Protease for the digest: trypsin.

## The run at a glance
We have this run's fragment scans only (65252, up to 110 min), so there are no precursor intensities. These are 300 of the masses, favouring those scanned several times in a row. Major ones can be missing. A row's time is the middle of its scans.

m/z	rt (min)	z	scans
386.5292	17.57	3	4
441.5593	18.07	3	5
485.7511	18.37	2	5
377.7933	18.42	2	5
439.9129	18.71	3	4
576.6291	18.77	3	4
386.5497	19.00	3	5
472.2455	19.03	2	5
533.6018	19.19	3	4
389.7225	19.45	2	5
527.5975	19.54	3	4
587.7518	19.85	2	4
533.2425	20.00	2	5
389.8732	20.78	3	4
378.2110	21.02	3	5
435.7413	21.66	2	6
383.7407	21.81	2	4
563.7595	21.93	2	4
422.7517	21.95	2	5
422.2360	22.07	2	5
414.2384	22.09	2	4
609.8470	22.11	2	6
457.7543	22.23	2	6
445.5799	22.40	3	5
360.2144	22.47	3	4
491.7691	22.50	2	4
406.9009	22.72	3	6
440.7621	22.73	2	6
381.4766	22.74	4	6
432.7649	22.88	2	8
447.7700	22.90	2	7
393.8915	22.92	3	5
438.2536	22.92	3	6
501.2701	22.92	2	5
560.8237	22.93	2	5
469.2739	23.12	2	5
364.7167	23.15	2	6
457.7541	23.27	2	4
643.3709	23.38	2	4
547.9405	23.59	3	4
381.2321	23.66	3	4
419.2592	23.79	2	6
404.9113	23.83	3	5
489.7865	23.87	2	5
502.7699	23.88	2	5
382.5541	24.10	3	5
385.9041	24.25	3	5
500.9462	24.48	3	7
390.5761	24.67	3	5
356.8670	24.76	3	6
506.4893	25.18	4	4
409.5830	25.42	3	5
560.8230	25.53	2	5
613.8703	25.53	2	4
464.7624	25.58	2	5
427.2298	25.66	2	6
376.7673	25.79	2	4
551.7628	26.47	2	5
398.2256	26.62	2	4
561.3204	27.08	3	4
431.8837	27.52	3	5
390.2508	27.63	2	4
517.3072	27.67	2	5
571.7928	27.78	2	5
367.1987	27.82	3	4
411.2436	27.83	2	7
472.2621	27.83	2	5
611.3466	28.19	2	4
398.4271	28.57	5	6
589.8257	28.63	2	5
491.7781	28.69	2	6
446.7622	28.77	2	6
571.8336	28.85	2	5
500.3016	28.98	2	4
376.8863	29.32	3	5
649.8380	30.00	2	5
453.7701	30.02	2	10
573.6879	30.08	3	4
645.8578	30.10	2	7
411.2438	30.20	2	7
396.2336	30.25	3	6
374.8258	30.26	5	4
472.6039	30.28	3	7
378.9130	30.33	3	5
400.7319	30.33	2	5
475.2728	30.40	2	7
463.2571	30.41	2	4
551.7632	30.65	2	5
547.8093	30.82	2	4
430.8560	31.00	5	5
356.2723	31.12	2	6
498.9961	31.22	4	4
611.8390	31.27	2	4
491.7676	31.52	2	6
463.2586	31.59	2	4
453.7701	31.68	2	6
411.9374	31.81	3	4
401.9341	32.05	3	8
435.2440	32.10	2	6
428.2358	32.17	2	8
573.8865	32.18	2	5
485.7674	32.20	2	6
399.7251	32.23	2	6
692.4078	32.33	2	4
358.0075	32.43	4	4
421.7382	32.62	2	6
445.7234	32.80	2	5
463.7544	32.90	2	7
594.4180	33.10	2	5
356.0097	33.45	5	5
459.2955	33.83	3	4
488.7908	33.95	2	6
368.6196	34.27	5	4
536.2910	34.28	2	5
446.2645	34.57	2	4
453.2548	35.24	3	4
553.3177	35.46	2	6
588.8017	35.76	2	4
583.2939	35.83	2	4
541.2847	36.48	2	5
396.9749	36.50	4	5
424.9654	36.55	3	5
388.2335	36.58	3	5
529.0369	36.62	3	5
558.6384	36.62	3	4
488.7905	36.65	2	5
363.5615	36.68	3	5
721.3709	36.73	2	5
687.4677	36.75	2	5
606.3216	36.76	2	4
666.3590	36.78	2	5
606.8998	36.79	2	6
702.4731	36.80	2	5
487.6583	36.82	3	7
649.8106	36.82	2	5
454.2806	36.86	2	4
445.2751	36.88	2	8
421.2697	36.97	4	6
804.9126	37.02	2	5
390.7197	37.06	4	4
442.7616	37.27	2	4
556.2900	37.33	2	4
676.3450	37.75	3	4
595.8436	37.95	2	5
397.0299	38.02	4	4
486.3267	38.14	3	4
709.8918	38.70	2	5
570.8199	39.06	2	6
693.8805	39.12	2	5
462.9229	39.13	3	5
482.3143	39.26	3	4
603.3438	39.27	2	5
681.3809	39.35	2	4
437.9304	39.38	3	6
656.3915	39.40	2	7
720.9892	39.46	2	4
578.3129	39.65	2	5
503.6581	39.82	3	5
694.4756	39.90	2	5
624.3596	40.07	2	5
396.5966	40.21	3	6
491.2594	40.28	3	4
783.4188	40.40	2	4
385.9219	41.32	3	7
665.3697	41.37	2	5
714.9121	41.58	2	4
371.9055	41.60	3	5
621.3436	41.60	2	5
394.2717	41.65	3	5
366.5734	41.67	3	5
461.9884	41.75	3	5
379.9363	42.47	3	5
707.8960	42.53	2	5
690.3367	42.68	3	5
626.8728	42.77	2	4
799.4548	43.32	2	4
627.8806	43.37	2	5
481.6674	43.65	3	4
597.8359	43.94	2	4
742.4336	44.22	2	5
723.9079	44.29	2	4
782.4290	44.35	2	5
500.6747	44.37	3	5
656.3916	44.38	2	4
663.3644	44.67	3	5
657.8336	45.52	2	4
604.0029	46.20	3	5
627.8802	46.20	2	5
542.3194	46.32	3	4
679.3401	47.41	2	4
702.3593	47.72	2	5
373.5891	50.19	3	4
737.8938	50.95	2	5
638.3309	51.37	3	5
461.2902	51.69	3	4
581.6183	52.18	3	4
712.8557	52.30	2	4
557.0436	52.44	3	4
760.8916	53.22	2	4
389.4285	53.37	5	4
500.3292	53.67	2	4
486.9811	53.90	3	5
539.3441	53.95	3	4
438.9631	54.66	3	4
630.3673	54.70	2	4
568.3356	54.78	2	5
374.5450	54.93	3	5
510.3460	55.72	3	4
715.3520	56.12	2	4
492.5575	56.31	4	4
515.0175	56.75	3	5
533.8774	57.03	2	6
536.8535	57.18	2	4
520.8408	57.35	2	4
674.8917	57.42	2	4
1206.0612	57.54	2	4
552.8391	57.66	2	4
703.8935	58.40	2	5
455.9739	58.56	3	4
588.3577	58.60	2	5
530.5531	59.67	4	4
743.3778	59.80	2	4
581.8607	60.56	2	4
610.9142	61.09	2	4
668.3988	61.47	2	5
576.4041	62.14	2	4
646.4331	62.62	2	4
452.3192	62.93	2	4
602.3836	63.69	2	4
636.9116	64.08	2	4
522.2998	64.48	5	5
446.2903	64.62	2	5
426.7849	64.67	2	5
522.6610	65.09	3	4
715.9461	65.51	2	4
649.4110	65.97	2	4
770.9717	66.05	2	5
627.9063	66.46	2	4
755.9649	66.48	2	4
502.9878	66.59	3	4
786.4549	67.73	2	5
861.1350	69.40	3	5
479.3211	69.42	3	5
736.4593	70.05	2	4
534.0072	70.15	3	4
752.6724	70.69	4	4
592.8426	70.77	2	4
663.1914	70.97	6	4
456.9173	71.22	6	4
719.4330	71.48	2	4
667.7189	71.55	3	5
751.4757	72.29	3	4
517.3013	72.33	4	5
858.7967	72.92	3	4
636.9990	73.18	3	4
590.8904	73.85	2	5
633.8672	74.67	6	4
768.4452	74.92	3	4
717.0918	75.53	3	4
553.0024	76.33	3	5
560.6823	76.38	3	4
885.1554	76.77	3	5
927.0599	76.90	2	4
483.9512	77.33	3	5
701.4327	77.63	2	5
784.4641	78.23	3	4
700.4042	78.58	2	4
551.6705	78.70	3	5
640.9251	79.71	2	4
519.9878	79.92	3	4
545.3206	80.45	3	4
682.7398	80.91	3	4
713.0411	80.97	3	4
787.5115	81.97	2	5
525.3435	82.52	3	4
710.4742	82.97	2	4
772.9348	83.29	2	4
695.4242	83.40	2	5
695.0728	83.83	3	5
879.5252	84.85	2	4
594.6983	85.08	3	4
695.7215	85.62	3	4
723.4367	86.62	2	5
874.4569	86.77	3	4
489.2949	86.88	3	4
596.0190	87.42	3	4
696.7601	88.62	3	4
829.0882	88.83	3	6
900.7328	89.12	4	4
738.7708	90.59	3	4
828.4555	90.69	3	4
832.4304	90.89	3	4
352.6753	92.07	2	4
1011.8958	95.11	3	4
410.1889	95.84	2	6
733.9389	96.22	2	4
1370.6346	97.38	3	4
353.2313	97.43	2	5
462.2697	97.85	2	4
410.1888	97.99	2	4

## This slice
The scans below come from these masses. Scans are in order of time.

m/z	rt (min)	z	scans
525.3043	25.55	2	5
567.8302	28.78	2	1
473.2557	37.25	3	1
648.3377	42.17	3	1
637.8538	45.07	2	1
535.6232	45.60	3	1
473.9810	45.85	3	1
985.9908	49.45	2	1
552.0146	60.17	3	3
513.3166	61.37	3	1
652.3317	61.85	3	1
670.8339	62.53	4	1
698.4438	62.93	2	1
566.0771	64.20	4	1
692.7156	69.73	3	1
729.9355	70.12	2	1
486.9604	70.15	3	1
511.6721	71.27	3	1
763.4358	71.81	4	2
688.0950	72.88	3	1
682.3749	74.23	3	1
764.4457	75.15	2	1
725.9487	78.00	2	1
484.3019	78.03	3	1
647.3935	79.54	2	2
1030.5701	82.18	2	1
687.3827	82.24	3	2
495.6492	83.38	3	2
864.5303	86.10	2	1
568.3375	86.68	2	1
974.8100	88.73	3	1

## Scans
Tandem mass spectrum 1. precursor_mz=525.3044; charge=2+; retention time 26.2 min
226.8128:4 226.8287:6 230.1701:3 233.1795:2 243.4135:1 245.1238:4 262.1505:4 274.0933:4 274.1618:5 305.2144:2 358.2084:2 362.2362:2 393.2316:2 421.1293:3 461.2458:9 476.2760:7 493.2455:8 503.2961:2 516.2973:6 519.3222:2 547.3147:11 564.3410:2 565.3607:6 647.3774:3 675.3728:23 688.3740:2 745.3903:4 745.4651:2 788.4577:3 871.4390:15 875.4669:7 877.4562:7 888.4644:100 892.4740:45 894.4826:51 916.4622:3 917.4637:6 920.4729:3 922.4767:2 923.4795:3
Ions assigned: 262.1505 y2 | 503.2961 y4 | 688.3740 y7 | 362.2362 b1 | 476.2760 b3 | 547.3147 b4 | 675.3728 b5 | 788.4577 b6 | 245.1238 y2-NH3 | 358.2084 y3-NH3 | 519.3222 a4 | 647.3774 a5 | 516.2973 p-H2O 2+ | 305.2144 whole tag
Candidates:
  (+304.21)-GGGAQISR [99%]

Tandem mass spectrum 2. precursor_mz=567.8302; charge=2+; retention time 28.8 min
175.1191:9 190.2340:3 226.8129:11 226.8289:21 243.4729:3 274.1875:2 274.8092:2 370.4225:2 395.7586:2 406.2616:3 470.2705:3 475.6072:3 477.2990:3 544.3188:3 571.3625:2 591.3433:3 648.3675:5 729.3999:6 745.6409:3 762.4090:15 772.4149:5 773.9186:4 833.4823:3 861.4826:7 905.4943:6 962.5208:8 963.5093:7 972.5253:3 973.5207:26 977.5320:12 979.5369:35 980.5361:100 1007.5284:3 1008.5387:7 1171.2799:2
Ions assigned: 175.1191 y1 | 274.1875 y2 | 544.3188 y5 | 729.3999 y7 | 406.2616 b1 | 477.2990 b2 | 591.3433 b3 | 648.3675 b4 | 762.4090 b5 | 861.4826 b6 | 470.2705 y4-NH3 | 833.4823 a6
Candidates:
  (+304.21)-TANGNVVR [99%]

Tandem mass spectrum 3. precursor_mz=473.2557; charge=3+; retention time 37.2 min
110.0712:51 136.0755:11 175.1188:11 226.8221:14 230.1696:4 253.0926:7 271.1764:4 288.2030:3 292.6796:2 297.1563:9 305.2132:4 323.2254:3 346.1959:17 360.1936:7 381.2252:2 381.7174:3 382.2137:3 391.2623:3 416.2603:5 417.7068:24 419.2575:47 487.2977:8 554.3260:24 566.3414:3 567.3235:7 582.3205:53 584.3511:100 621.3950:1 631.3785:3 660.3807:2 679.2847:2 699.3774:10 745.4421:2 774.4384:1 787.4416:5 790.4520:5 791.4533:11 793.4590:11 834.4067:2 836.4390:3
Ions assigned: 175.1188 y1 | 288.2030 y2 | 416.2603 y3 | 487.2977 y4 | 584.3511 y5 | 292.6796 y5 2+ | 699.3774 y6 | 836.4390 y7 | 419.2575 b1 | 582.3205 b2 | 360.1936 b3 2+ | 834.4067 b4 | 417.7068 b4 2+ | 271.1764 y2-NH3 | 567.3235 y5-NH3 | 391.2623 a1 | 554.3260 a2 | 253.0926 int(HD) | 297.1563 int(PAQ) | 110.0712 Imm-H | 136.0755 Imm-Y | 305.2132 whole tag
Candidates:
  (+304.21)-NYHDPAQLR [99%]

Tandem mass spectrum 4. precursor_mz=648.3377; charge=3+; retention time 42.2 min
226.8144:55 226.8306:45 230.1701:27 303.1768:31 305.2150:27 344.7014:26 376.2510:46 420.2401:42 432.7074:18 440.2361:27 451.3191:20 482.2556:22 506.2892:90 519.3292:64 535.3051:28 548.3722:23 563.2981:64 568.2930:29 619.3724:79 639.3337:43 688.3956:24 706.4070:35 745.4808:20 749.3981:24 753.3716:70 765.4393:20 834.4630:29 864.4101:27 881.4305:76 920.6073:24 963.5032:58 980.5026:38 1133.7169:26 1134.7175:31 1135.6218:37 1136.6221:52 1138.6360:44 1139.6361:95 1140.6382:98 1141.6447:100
Ions assigned: 303.1768 y2 | 440.2361 y3 | 568.2930 y4 | 639.3337 y5 | 753.3716 y6 | 881.4305 y7 | 980.5026 y8 | 506.2892 b2 | 619.3724 b3 | 706.4070 b4 | 834.4630 b5 | 963.5032 b6 | 864.4101 y7-NH3 | 432.7074 y7-NH3 2+ | 688.3956 b4-H2O | 305.2150 whole tag
Candidates:
  (+304.21)-NSLSQEVQNAQHQR [99%]

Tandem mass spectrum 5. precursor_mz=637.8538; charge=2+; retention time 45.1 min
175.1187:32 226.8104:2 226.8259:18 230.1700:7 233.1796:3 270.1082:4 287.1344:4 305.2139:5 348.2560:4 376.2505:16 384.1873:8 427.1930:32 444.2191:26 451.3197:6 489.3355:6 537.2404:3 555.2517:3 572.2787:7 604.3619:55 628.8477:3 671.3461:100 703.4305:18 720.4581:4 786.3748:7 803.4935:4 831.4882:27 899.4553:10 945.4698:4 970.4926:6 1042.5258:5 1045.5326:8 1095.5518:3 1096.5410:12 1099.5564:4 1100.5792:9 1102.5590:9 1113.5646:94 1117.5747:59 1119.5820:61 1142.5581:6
Ions assigned: 175.1187 y1 | 444.2191 y4 | 572.2787 y5 | 671.3461 y6 | 786.3748 y7 | 899.4553 y8 | 376.2505 b1 | 489.3355 b2 | 604.3619 b3 | 703.4305 b4 | 831.4882 b5 | 1100.5792 b8 | 427.1930 y4-NH3 | 555.2517 y5-NH3 | 348.2560 a1 | 803.4935 a5 | 628.8477 p-H2O 2+ | 270.1082 int(PGD) | 305.2139 whole tag
Candidates:
  (+304.21)-ALDVQPGDR [99%]

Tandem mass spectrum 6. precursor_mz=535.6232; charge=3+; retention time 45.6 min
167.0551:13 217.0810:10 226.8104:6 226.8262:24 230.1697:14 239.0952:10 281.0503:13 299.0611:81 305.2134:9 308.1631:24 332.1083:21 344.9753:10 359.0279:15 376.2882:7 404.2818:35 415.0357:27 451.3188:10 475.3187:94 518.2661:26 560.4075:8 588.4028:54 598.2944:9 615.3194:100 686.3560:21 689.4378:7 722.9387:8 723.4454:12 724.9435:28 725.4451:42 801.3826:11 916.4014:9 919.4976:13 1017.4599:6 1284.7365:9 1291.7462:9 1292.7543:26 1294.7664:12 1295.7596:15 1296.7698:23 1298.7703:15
Ions assigned: 518.2661 y4 | 615.3194 y5 | 308.1631 y5 2+ | 686.3560 y6 | 801.3826 y7 | 916.4014 y8 | 1017.4599 y9 | 404.2818 b1 | 475.3187 b2 | 588.4028 b3 | 919.4976 b6 | 598.2944 y5-NH3 | 376.2882 a1 | 560.4075 a3 | 217.0810 int(TD) | 332.1083 int(TDD) | 305.2134 whole tag
Candidates:
  (+304.21)-VAITDDAPSQQR [99%]

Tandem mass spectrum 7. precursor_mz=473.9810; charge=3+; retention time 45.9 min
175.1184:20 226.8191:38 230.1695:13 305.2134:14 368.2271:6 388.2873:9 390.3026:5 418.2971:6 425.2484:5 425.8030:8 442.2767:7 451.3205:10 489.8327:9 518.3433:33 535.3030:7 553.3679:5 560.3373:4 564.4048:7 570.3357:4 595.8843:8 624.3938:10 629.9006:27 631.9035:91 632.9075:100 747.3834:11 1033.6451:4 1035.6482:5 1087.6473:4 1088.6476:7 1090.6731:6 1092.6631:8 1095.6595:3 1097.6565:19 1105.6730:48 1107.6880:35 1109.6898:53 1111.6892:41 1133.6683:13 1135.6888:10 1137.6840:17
Ions assigned: 175.1184 y1 | 442.2767 y4 | 570.3357 y5 | 418.2971 b1 | 425.8030 b2 2+ | 489.8327 b3 2+ | 518.3433 b4 2+ | 368.2271 y3-NH3 | 425.2484 y4-NH3 | 390.3026 a1 | 305.2134 whole tag
Candidates:
  (+304.21)-LK(+304.21)QGPIR [90%]

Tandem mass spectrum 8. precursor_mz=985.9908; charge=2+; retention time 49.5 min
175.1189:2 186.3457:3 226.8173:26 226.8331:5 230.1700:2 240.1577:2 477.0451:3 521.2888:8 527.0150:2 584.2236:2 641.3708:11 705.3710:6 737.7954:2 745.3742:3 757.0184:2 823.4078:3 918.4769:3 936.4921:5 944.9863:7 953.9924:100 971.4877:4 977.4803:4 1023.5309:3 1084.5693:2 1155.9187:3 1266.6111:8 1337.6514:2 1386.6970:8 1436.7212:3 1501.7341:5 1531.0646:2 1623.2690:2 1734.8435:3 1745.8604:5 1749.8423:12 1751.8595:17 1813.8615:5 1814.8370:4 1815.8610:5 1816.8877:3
Ions assigned: 175.1189 y1 | 705.3710 y6 | 521.2888 b2 | 823.4078 b5 | 936.4921 b6 | 1023.5309 b7 | 1266.6111 b9 | 1337.6514 b10 | 1436.7212 b11 | 641.3708 y6-CH4SO | 971.4877 y9-CH4SO | 1084.5693 y10-CH4SO | 1386.6970 y13-CH4SO | 918.4769 b6-H2O | 953.9924 p-CH4SO 2+ | 977.4803 p-NH3 2+
Candidates:
  (+304.21)-TDSTNLSQDAVNM(+15.99)VR [99%]

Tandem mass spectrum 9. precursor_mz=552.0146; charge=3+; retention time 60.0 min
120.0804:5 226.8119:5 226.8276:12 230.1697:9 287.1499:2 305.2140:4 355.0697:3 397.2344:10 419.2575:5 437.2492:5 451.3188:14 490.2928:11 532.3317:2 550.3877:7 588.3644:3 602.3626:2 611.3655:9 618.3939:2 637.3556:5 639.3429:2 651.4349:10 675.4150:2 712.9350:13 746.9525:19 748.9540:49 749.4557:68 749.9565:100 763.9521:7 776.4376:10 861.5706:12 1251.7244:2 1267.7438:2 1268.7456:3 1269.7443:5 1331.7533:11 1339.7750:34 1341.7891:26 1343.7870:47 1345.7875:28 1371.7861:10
Ions assigned: 451.3188 y1 | 550.3877 y2 | 651.4349 y3 | 861.5706 y5 | 618.3939 y8 2+ | 419.2575 b1 | 490.2928 b2 | 637.3556 b3 | 397.2344 b4 2+ | 602.3626 b8 2+ | 776.4376 b4-NH3 | 437.2492 b5-NH3 2+ | 120.0804 Imm-F | 305.2140 whole tag
Candidates:
  (+304.21)-NAFRPLTVK(+304.21) [99%]

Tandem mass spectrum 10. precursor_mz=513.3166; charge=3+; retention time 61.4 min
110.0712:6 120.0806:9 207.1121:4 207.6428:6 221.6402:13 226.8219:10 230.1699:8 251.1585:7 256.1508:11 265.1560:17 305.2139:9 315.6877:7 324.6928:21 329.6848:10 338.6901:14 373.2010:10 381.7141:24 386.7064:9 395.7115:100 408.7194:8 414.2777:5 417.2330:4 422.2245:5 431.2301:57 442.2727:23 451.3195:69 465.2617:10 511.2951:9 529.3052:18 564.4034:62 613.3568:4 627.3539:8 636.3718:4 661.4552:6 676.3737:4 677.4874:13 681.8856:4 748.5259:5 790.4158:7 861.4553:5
Ions assigned: 451.3195 y1 | 564.4034 y2 | 677.4874 y3 | 748.5259 y4 | 442.2727 b1 | 221.6402 b1 2+ | 529.3052 b2 | 265.1560 b2 2+ | 676.3737 b3 | 338.6901 b3 2+ | 790.4158 b4 | 395.7115 b4 2+ | 861.4553 b5 | 431.2301 b5 2+ | 511.2951 b2-H2O | 256.1508 b2-H2O 2+ | 329.6848 b3-H2O 2+ | 386.7064 b4-H2O 2+ | 422.2245 b5-H2O 2+ | 414.2777 a1 | 110.0712 Imm-H | 120.0806 Imm-F | 305.2139 whole tag
Candidates:
  (+304.21)-HSFNALLK(+304.21) [99%]

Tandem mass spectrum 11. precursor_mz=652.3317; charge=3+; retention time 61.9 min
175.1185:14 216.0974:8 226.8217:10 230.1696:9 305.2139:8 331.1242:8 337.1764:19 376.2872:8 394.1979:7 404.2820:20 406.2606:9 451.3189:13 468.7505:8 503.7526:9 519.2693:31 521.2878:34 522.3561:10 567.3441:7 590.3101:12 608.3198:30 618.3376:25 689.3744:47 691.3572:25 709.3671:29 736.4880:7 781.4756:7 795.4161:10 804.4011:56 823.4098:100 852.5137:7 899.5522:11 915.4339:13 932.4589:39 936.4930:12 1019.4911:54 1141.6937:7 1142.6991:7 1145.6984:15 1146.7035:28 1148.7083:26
Against scan 8, the neutral mass is about 15.99 Da lighter. The peaks in common include scan 8's b2, b5, b6 and y1. Shifted by that mass: that scan's y6 to 689.3744.
Ions assigned: 175.1185 y1 | 519.2693 y4 | 618.3376 y5 | 689.3744 y6 | 804.4011 y7 | 932.4589 y8 | 1019.4911 y9 | 406.2606 b1 | 521.2878 b2 | 608.3198 b3 | 709.3671 b4 | 823.4098 b5 | 936.4930 b6 | 915.4339 y8-NH3 | 590.3101 b3-H2O | 691.3572 b4-H2O | 795.4161 a5 | 216.0974 int(TN) | 331.1242 int(SQD) | 305.2139 whole tag
Candidates:
  (+304.21)-TDSTNLSQDAVNMVR [99%]

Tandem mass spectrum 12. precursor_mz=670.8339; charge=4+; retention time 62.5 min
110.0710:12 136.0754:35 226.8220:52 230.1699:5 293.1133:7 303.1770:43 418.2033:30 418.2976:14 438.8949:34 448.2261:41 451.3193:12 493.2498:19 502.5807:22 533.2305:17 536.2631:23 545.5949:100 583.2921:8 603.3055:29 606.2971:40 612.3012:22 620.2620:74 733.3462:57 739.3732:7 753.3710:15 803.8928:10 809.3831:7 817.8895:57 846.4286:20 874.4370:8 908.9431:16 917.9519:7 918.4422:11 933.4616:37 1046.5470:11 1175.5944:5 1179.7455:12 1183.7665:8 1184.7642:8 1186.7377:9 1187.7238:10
Ions assigned: 303.1770 y3 | 418.2033 y4 | 533.2305 y5 | 620.2620 y6 | 733.3462 y7 | 846.4286 y8 | 933.4616 y9 | 1046.5470 y10 | 1175.5944 y11 | 418.2976 b1 | 603.3055 b8 2+ | 448.2261 b9 3+ | 753.3710 b10 2+ | 502.5807 b10 3+ | 817.8895 b11 2+ | 545.5949 b11 3+ | 874.4370 b12 2+ | 583.2921 b12 3+ | 917.9519 b13 2+ | 612.3012 b13 3+ | 809.3831 b11-NH3 2+ | 908.9431 b13-H2O 2+ | 293.1133 int(YE) | 110.0710 Imm-H | 136.0754 Imm-Y
Candidates:
  (+304.21)-LSDQDREGHYEISLLSDDGAR [99%]

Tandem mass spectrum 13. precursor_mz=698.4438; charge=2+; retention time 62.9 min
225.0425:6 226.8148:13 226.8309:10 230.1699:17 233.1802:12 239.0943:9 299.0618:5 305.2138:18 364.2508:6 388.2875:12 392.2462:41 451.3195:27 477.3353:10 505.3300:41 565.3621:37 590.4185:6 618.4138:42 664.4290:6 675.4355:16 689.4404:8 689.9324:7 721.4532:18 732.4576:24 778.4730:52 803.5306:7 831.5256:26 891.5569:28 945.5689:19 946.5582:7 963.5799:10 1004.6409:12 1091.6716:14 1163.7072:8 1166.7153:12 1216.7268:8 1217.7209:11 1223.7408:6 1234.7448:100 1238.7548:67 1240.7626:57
Ions assigned: 451.3195 y1 | 565.3621 y2 | 664.4290 y3 | 721.4532 y4 | 778.4730 y5 | 891.5569 y6 | 1004.6409 y7 | 392.2462 b1 | 505.3300 b2 | 618.4138 b3 | 675.4355 b4 | 732.4576 b5 | 831.5256 b6 | 945.5689 b7 | 364.2508 a1 | 477.3353 a2 | 590.4185 a3 | 803.5306 a6 | 689.4404 p-H2O 2+ | 689.9324 p-NH3 2+ | 305.2138 whole tag
Candidates:
  (+304.21)-SLLGGVNK(+304.21) [99%]

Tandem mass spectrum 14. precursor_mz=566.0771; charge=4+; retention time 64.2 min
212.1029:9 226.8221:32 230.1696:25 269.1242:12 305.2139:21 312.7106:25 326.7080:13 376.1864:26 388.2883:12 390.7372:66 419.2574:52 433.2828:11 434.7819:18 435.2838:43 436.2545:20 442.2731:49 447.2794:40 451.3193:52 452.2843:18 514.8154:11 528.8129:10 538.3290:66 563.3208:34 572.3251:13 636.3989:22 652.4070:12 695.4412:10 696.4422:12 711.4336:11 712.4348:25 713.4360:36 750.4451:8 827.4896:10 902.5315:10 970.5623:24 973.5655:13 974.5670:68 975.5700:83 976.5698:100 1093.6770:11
Ions assigned: 451.3193 y1 | 636.3989 y3 | 750.4451 y4 | 442.2731 b1 | 652.4070 b3 | 326.7080 b3 2+ | 390.7372 b4 2+ | 447.2794 b5 2+ | 528.8129 b6 2+ | 572.3251 b7 2+ | 563.3208 b7-H2O 2+ | 269.1242 int(PNG) | 452.2843 int(PLQL) | 305.2139 whole tag
Candidates:
  (+304.21)-HPLQLYSLGTPNGQK(+304.21) [99%]

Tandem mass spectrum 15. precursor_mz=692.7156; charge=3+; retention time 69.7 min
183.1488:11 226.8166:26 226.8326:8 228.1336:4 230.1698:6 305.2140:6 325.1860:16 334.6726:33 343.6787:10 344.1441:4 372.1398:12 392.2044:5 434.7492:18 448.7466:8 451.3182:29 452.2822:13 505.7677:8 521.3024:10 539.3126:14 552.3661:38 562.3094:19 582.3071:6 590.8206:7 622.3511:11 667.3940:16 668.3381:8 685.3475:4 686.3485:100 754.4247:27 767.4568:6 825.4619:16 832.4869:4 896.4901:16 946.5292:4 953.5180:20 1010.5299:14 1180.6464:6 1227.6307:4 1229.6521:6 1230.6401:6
Ions assigned: 451.3182 y1 | 552.3661 y2 | 667.3940 y3 | 754.4247 y4 | 825.4619 y5 | 953.5180 y7 | 590.8206 y9 2+ | 452.2822 b1 | 539.3126 b2 | 686.3485 b3 | 896.4901 b5 | 1010.5299 b6 | 582.3071 y9-NH3 2+ | 521.3024 b2-H2O | 622.3511 b3-CH4SO | 668.3381 b3-H2O | 832.4869 b5-CH4SO | 946.5292 b6-CH4SO | 228.1336 int(LN) | 325.1860 int(PLN) | 305.2140 whole tag
Candidates:
  (+304.21)-FSM(+15.99)PLNIGAASDTK(+304.21) [99%]

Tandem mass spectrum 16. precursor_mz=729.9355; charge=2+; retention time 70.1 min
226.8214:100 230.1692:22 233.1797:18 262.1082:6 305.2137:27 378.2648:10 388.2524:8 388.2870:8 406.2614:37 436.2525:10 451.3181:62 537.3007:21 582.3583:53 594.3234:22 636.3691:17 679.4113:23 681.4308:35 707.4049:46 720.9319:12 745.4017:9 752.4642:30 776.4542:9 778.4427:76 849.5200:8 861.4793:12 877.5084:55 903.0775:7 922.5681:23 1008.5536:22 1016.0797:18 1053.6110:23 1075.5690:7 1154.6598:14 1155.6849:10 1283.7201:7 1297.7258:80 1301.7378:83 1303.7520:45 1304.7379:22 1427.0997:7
Ions assigned: 451.3181 y1 | 582.3583 y2 | 681.4308 y3 | 752.4642 y4 | 922.5681 y6 | 1053.6110 y7 | 406.2614 b1 | 537.3007 b2 | 594.3234 b3 | 707.4049 b4 | 778.4427 b5 | 877.5084 b6 | 1008.5536 b7 | 378.2648 a1 | 679.4113 a4 | 849.5200 a6 | 720.9319 p-H2O 2+ | 305.2137 whole tag
Candidates:
  (+304.21)-TMGLAVMK(+304.21) [99%]

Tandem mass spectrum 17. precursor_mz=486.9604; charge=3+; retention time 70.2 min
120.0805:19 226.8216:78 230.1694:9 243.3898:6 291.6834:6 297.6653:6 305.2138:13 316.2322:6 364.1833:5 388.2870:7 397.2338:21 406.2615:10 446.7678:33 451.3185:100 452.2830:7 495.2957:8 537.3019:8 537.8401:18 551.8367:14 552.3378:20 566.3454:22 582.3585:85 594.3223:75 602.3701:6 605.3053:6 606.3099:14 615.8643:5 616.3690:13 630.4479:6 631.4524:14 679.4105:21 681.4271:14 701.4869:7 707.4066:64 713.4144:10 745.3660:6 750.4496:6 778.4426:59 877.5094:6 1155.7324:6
Same neutral mass as scan 16, in a different charge state and at about the same time. Recurring here: that scan's b2, b3, b4, b5, b6, y1, y2 and y3.
Ions assigned: 451.3185 y1 | 582.3585 y2 | 291.6834 y2 2+ | 681.4271 y3 | 406.2615 b1 | 537.3019 b2 | 594.3223 b3 | 707.4066 b4 | 778.4426 b5 | 877.5094 b6 | 679.4105 a4 | 750.4496 a5 | 305.2138 whole tag
Candidates:
  (+304.21)-TMGLAVMK(+304.21) [99%]

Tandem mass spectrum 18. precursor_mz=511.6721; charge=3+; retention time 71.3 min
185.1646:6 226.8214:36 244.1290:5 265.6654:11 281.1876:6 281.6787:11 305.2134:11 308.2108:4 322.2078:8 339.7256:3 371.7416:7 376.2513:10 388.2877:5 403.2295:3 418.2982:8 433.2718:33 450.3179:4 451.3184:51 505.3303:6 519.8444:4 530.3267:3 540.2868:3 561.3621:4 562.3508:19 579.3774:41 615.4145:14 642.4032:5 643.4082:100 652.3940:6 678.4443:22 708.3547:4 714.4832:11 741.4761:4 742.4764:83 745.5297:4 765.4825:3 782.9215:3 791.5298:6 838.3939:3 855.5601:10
Ions assigned: 451.3184 y1 | 579.3774 y2 | 678.4443 y3 | 339.7256 y3 2+ | 791.5298 y4 | 376.2513 b1 | 433.2718 b2 | 530.3267 b3 | 643.4082 b4 | 742.4764 b5 | 855.5601 b6 | 562.3508 y2-NH3 | 281.6787 y2-NH3 2+ | 615.4145 a4 | 714.4832 a5 | 305.2134 whole tag
Candidates:
  (+304.21)-AGPLVIVQK(+304.21) [99%]
Looks chimeric with: (+304.21)-LSFLQTHLDR/3 at m/z 511.96, with 403.2295 y3 | 505.3303 b2 | 540.2868 y4 | 652.3940 b3 | 765.4825 b4

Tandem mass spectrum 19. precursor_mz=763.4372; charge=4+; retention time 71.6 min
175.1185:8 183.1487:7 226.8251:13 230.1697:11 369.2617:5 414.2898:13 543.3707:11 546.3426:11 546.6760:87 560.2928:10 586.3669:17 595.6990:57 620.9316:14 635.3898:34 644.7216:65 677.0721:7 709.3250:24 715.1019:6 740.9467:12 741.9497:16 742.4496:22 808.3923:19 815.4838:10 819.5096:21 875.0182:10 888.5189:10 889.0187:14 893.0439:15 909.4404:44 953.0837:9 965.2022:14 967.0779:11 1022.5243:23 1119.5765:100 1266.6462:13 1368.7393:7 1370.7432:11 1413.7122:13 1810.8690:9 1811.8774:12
Ions assigned: 175.1185 y1 | 709.3250 y5 | 808.3923 y6 | 909.4404 y7 | 1022.5243 y8 | 1119.5765 y9 | 560.2928 y9 2+ | 1266.6462 y10 | 1413.7122 y11 | 1810.8690 y15 | 369.2617 b1 2+ | 620.9316 b3 2+ | 414.2898 b3 3+ | 819.5096 b7 2+ | 546.6760 b7 3+ | 893.0439 b8 2+ | 595.6990 b8 3+ | 644.7216 b9 3+ | 677.0721 b10 3+ | 1811.8774 y15 isotope
Candidates:
  (+304.21)-K(+304.21)AK(+304.21)PGQDFFPLTVNYQER [99%]

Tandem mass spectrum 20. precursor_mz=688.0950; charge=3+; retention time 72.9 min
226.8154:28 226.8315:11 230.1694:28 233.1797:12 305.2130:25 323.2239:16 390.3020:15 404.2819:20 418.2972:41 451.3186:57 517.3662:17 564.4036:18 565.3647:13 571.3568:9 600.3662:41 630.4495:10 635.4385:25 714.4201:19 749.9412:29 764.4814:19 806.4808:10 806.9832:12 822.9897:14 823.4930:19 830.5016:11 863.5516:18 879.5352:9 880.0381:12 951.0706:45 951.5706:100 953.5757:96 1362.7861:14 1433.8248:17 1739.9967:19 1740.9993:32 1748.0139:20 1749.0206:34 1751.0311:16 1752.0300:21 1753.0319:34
Ions assigned: 451.3186 y1 | 564.4036 y2 | 635.4385 y3 | 764.4814 y4 | 863.5516 y5 | 822.9897 y9 2+ | 418.2972 b1 | 565.3647 b2 | 600.3662 b5 2+ | 714.4201 b7 2+ | 749.9412 b8 2+ | 806.4808 b9 2+ | 390.3020 a1 | 305.2130 whole tag | 806.9832 b9 2+ isotope | 823.4930 y9 2+ isotope
Candidates:
  (+304.21)-IFSK(+304.21)DVEAIK(+304.21) [99%]

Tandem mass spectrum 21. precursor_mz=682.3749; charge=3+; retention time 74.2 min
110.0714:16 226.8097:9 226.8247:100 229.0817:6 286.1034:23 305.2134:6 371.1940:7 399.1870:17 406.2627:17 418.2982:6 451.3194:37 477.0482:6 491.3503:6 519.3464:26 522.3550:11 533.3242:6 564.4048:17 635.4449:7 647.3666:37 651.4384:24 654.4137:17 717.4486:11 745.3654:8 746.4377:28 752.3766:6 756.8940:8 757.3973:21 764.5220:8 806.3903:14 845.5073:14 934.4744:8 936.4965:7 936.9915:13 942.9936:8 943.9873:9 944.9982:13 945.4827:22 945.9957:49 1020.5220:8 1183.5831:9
Ions assigned: 936.4965 y8 | 756.8940 y13 2+ | 418.2982 b1 | 533.3242 b2 | 647.3666 b3 | 746.4377 b4 | 845.5073 b5 | 806.3903 y7-NH3 | 1020.5220 y9-NH3 | 1183.5831 y10-NH3 | 305.2134 whole tag
Candidates:
  (+304.21)-LDNVVYTLGYANSRR [90%]

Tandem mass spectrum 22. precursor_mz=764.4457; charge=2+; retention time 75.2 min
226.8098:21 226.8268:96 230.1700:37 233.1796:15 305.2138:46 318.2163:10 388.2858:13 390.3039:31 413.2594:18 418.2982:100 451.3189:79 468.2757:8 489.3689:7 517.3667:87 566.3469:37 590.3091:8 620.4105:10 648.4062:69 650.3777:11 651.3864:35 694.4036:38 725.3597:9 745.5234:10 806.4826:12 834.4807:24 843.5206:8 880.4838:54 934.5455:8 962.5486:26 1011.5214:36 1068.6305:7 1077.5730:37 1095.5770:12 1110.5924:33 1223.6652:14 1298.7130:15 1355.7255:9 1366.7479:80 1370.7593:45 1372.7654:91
Ions assigned: 451.3189 y1 | 566.3469 y2 | 694.4036 y3 | 880.4838 y4 | 1011.5214 y5 | 1110.5924 y6 | 418.2982 b1 | 517.3667 b2 | 648.4062 b3 | 834.4807 b4 | 962.5486 b5 | 1077.5730 b6 | 390.3039 a1 | 489.3689 a2 | 620.4105 a3 | 934.5455 a5 | 305.2138 whole tag
Candidates:
  (+304.21)-LVMWQDK(+304.21) [99%]

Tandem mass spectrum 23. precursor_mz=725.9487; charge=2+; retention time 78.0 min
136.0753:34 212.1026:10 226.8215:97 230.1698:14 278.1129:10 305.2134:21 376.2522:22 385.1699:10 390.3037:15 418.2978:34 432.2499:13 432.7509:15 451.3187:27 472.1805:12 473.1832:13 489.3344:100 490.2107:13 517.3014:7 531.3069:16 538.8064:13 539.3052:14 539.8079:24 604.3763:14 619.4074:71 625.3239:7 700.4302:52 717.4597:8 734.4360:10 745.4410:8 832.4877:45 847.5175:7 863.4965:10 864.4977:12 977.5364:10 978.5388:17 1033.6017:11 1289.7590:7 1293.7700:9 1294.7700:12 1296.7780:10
Ions assigned: 451.3187 y1 | 619.4074 y3 | 734.4360 y4 | 847.5175 y5 | 1033.6017 y6 | 517.3014 y6 2+ | 418.2978 b1 | 604.3763 b2 | 717.4597 b3 | 832.4877 b4 | 390.3037 a1 | 305.2134 whole tag
Candidates:
  (+304.21)-IWLDPAK(+304.21) [99%]

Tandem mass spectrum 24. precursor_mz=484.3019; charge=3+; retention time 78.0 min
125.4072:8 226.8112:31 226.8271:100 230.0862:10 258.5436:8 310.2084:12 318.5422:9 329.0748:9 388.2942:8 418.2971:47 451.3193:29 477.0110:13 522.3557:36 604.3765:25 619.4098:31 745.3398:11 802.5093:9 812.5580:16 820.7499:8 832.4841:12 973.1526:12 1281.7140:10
The same neutral mass as scan 23, at another charge and at about the same time. Recurring here: that scan's b1, b2, b4, y1 and y3.
Ions assigned: 451.3193 y1 | 522.3557 y2 | 619.4098 y3 | 310.2084 y3 2+ | 418.2971 b1 | 604.3765 b2 | 832.4841 b4
Candidates:
  (+304.21)-IWLDPAK(+304.21) [98%]

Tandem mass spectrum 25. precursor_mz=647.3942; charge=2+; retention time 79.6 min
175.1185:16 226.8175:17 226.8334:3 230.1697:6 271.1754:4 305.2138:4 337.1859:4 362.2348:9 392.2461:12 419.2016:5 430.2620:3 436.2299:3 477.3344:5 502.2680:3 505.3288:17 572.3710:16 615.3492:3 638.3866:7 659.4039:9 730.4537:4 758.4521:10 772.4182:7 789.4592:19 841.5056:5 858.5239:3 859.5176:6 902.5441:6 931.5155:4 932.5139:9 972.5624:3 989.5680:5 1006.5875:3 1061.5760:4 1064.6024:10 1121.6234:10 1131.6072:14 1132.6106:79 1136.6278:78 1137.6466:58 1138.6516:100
Ions assigned: 175.1185 y1 | 789.4592 y7 | 902.5441 y8 | 392.2461 b1 | 505.3288 b2 | 659.4039 b4 | 859.5176 b6 | 1006.5875 b7 | 271.1754 y2-NH3 | 841.5056 b6-H2O | 477.3344 a2 | 638.3866 p-H2O 2+ | 305.2138 whole tag
Candidates:
  (+304.21)-SIPGISFIR [99%]
Looks chimeric with: (+304.21)-GPLWVNFR/2 at m/z 646.87, with 436.2299 y3 | 572.3710 b3 | 758.4521 b4 | 931.5155 y7

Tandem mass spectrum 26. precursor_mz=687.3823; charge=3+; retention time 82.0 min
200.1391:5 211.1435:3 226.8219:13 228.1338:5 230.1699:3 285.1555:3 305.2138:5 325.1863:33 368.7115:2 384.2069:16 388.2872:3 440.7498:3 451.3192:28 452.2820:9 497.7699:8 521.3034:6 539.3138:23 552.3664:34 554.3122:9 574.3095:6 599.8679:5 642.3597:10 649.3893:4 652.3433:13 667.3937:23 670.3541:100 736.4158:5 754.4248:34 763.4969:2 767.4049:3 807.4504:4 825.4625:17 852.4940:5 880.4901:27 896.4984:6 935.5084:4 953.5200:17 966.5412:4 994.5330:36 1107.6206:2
Against scan 15, this peptide measures about 16.00 Da lighter. The peaks in common include that scan's b1, b2, y1, y2, y3, y4, y5 and y7. Shifted by that mass: that scan's b3 to 670.3541, b5 to 880.4901, b6 to 994.5330.
Ions assigned: 451.3192 y1 | 552.3664 y2 | 667.3937 y3 | 754.4248 y4 | 825.4625 y5 | 896.4984 y6 | 953.5200 y7 | 452.2820 b1 | 539.3138 b2 | 670.3541 b3 | 767.4049 b4 | 880.4901 b5 | 994.5330 b6 | 1107.6206 b7 | 649.3893 y3-H2O | 736.4158 y4-H2O | 368.7115 y4-H2O 2+ | 807.4504 y5-H2O | 935.5084 y7-H2O | 521.3034 b2-H2O | 652.3433 b3-H2O | 642.3597 a3 | 852.4940 a5 | 966.5412 a6 | 200.1391 int(LN-CO) | 211.1435 int(PL) | 228.1338 int(LN) | 285.1555 int(NIG) | 325.1863 int(PLN) | 305.2138 whole tag
Candidates:
  (+304.21)-FSMPLNIGAASDTK(+304.21) [99%]

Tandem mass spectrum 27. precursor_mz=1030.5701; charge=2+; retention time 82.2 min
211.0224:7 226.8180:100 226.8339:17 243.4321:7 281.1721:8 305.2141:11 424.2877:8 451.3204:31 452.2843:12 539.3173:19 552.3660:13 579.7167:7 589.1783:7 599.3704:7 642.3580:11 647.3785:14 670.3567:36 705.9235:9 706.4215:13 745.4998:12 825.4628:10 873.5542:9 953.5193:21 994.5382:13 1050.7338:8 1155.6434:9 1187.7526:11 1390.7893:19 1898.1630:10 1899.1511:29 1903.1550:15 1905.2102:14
The same neutral mass as scan 26, at another charge and at about the same time. The peaks in common include that scan's b1, b2, b3, b6, y1, y2, y5 and y7.
Ions assigned: 451.3204 y1 | 552.3660 y2 | 825.4628 y5 | 953.5193 y7 | 647.3785 y10 2+ | 1390.7893 y11 | 452.2843 b1 | 539.3173 b2 | 670.3567 b3 | 994.5382 b6 | 424.2877 a1 | 642.3580 a3 | 305.2141 whole tag
Candidates:
  (+304.21)-FSMPLNIGAASDTK(+304.21) [99%]

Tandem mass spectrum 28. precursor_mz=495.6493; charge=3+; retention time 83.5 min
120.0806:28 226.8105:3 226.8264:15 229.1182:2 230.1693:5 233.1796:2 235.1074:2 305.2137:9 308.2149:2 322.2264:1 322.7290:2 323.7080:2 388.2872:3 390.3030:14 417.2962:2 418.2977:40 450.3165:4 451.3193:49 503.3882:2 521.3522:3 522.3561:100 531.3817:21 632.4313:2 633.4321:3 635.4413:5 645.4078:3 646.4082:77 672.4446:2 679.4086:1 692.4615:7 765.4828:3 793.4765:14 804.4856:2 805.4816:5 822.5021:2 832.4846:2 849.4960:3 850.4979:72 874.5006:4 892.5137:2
Ions assigned: 451.3193 y1 | 522.3561 y2 | 635.4413 y3 | 692.4615 y4 | 418.2977 b1 | 531.3817 b2 | 646.4082 b3 | 793.4765 b4 | 850.4979 b5 | 822.5021 y5-NH3 | 832.4846 b5-H2O | 390.3030 a1 | 503.3882 a2 | 765.4828 a4 | 229.1182 int(ID) | 120.0806 Imm-F | 305.2137 whole tag
Candidates:
  (+304.21)-IIDFGIAK(+304.21) [99%]

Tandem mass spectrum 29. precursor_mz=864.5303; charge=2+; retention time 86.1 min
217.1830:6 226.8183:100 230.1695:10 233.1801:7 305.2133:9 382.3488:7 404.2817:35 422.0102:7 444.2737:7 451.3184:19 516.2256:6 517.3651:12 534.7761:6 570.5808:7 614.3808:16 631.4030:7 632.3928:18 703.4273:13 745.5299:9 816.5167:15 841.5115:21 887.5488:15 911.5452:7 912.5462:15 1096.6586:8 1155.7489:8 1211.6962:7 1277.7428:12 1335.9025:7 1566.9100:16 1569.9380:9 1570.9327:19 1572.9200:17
Ions assigned: 451.3184 y1 | 614.3808 y2 | 841.5115 y5 | 912.5462 y6 | 1096.6586 y8 | 1211.6962 y9 | 404.2817 b1 | 517.3651 b2 | 632.3928 b3 | 703.4273 b4 | 816.5167 b5 | 887.5488 b6 | 1277.7428 b10 | 305.2133 whole tag
Candidates:
  (+304.21)-VIDALAGGLYK(+304.21) [99%]

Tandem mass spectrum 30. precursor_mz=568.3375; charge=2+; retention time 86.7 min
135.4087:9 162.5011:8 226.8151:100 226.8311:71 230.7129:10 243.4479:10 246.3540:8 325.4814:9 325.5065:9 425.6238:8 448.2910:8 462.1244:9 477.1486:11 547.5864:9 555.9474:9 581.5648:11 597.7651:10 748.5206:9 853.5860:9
Ions assigned: no ion series assigned
Candidates: none found

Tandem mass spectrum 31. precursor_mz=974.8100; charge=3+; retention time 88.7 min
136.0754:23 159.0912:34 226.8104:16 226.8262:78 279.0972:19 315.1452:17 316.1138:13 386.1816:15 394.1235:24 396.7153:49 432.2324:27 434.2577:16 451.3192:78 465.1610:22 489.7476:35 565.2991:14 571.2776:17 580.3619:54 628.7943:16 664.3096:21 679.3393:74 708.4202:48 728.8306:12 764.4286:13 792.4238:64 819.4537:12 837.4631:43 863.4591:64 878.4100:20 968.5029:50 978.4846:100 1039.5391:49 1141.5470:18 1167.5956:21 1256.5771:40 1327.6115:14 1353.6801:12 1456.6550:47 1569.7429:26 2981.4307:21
Ions assigned: 451.3192 y1 | 580.3619 y2 | 708.4202 y3 | 837.4631 y4 | 968.5029 y5 | 1039.5391 y6 | 1167.5956 y7 | 1353.6801 y8 | 434.2577 b1 | 565.2991 b2 | 679.3393 b3 | 792.4238 b4 | 863.4591 b5 | 978.4846 b6 | 1141.5470 b7 | 1256.5771 b8 | 1327.6115 b9 | 1456.6550 b10 | 1569.7429 b11 | 819.4537 y4-H2O | 764.4286 a4 | 279.0972 int(DY) | 315.1452 int(WQ) | 316.1138 int(DAE) | 386.1816 int(WQA) | 394.1235 int(DYD) | 465.1610 int(ADYD) | 136.0754 Imm-Y | 159.0912 Imm-W
Candidates:
  (+304.21)-EMNIADYDAELWQAMEQEK(+304.21) [99%]

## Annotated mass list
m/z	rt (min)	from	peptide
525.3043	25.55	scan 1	(+304.21)-GGGAQISR
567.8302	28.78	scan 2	(+304.21)-TANGNVVR
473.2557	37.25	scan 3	(+304.21)-NYHDPAQLR
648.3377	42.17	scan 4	(+304.21)-NSLSQEVQNAQHQR
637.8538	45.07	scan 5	(+304.21)-ALDVQPGDR
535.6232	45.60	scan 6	(+304.21)-VAITDDAPSQQR
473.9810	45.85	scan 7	(+304.21)-LK(+304.21)QGPIR
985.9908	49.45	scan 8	(+304.21)-TDSTNLSQDAVNM(+15.99)VR
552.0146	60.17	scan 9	(+304.21)-NAFRPLTVK(+304.21)
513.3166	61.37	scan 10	(+304.21)-HSFNALLK(+304.21)
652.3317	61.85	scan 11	(+304.21)-TDSTNLSQDAVNMVR
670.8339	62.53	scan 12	(+304.21)-LSDQDREGHYEISLLSDDGAR
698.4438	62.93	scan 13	(+304.21)-SLLGGVNK(+304.21)
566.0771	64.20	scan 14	(+304.21)-HPLQLYSLGTPNGQK(+304.21)
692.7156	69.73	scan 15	(+304.21)-FSM(+15.99)PLNIGAASDTK(+304.21)
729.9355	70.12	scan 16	(+304.21)-TMGLAVMK(+304.21)
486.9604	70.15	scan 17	(+304.21)-TMGLAVMK(+304.21)
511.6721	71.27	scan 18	(+304.21)-AGPLVIVQK(+304.21)
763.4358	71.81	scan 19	(+304.21)-K(+304.21)AK(+304.21)PGQDFFPLTVNYQER
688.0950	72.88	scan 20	(+304.21)-IFSK(+304.21)DVEAIK(+304.21)
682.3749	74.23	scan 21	(+304.21)-LDNVVYTLGYANSRR
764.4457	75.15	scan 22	(+304.21)-LVMWQDK(+304.21)
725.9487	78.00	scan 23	(+304.21)-IWLDPAK(+304.21)
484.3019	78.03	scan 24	(+304.21)-IWLDPAK(+304.21)
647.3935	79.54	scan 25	(+304.21)-SIPGISFIR
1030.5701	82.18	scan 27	(+304.21)-FSMPLNIGAASDTK(+304.21)
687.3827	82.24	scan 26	(+304.21)-FSMPLNIGAASDTK(+304.21)
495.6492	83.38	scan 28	(+304.21)-IIDFGIAK(+304.21)
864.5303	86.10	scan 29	(+304.21)-VIDALAGGLYK(+304.21)
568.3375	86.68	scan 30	unknown
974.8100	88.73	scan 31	(+304.21)-EMNIADYDAELWQAMEQEK(+304.21)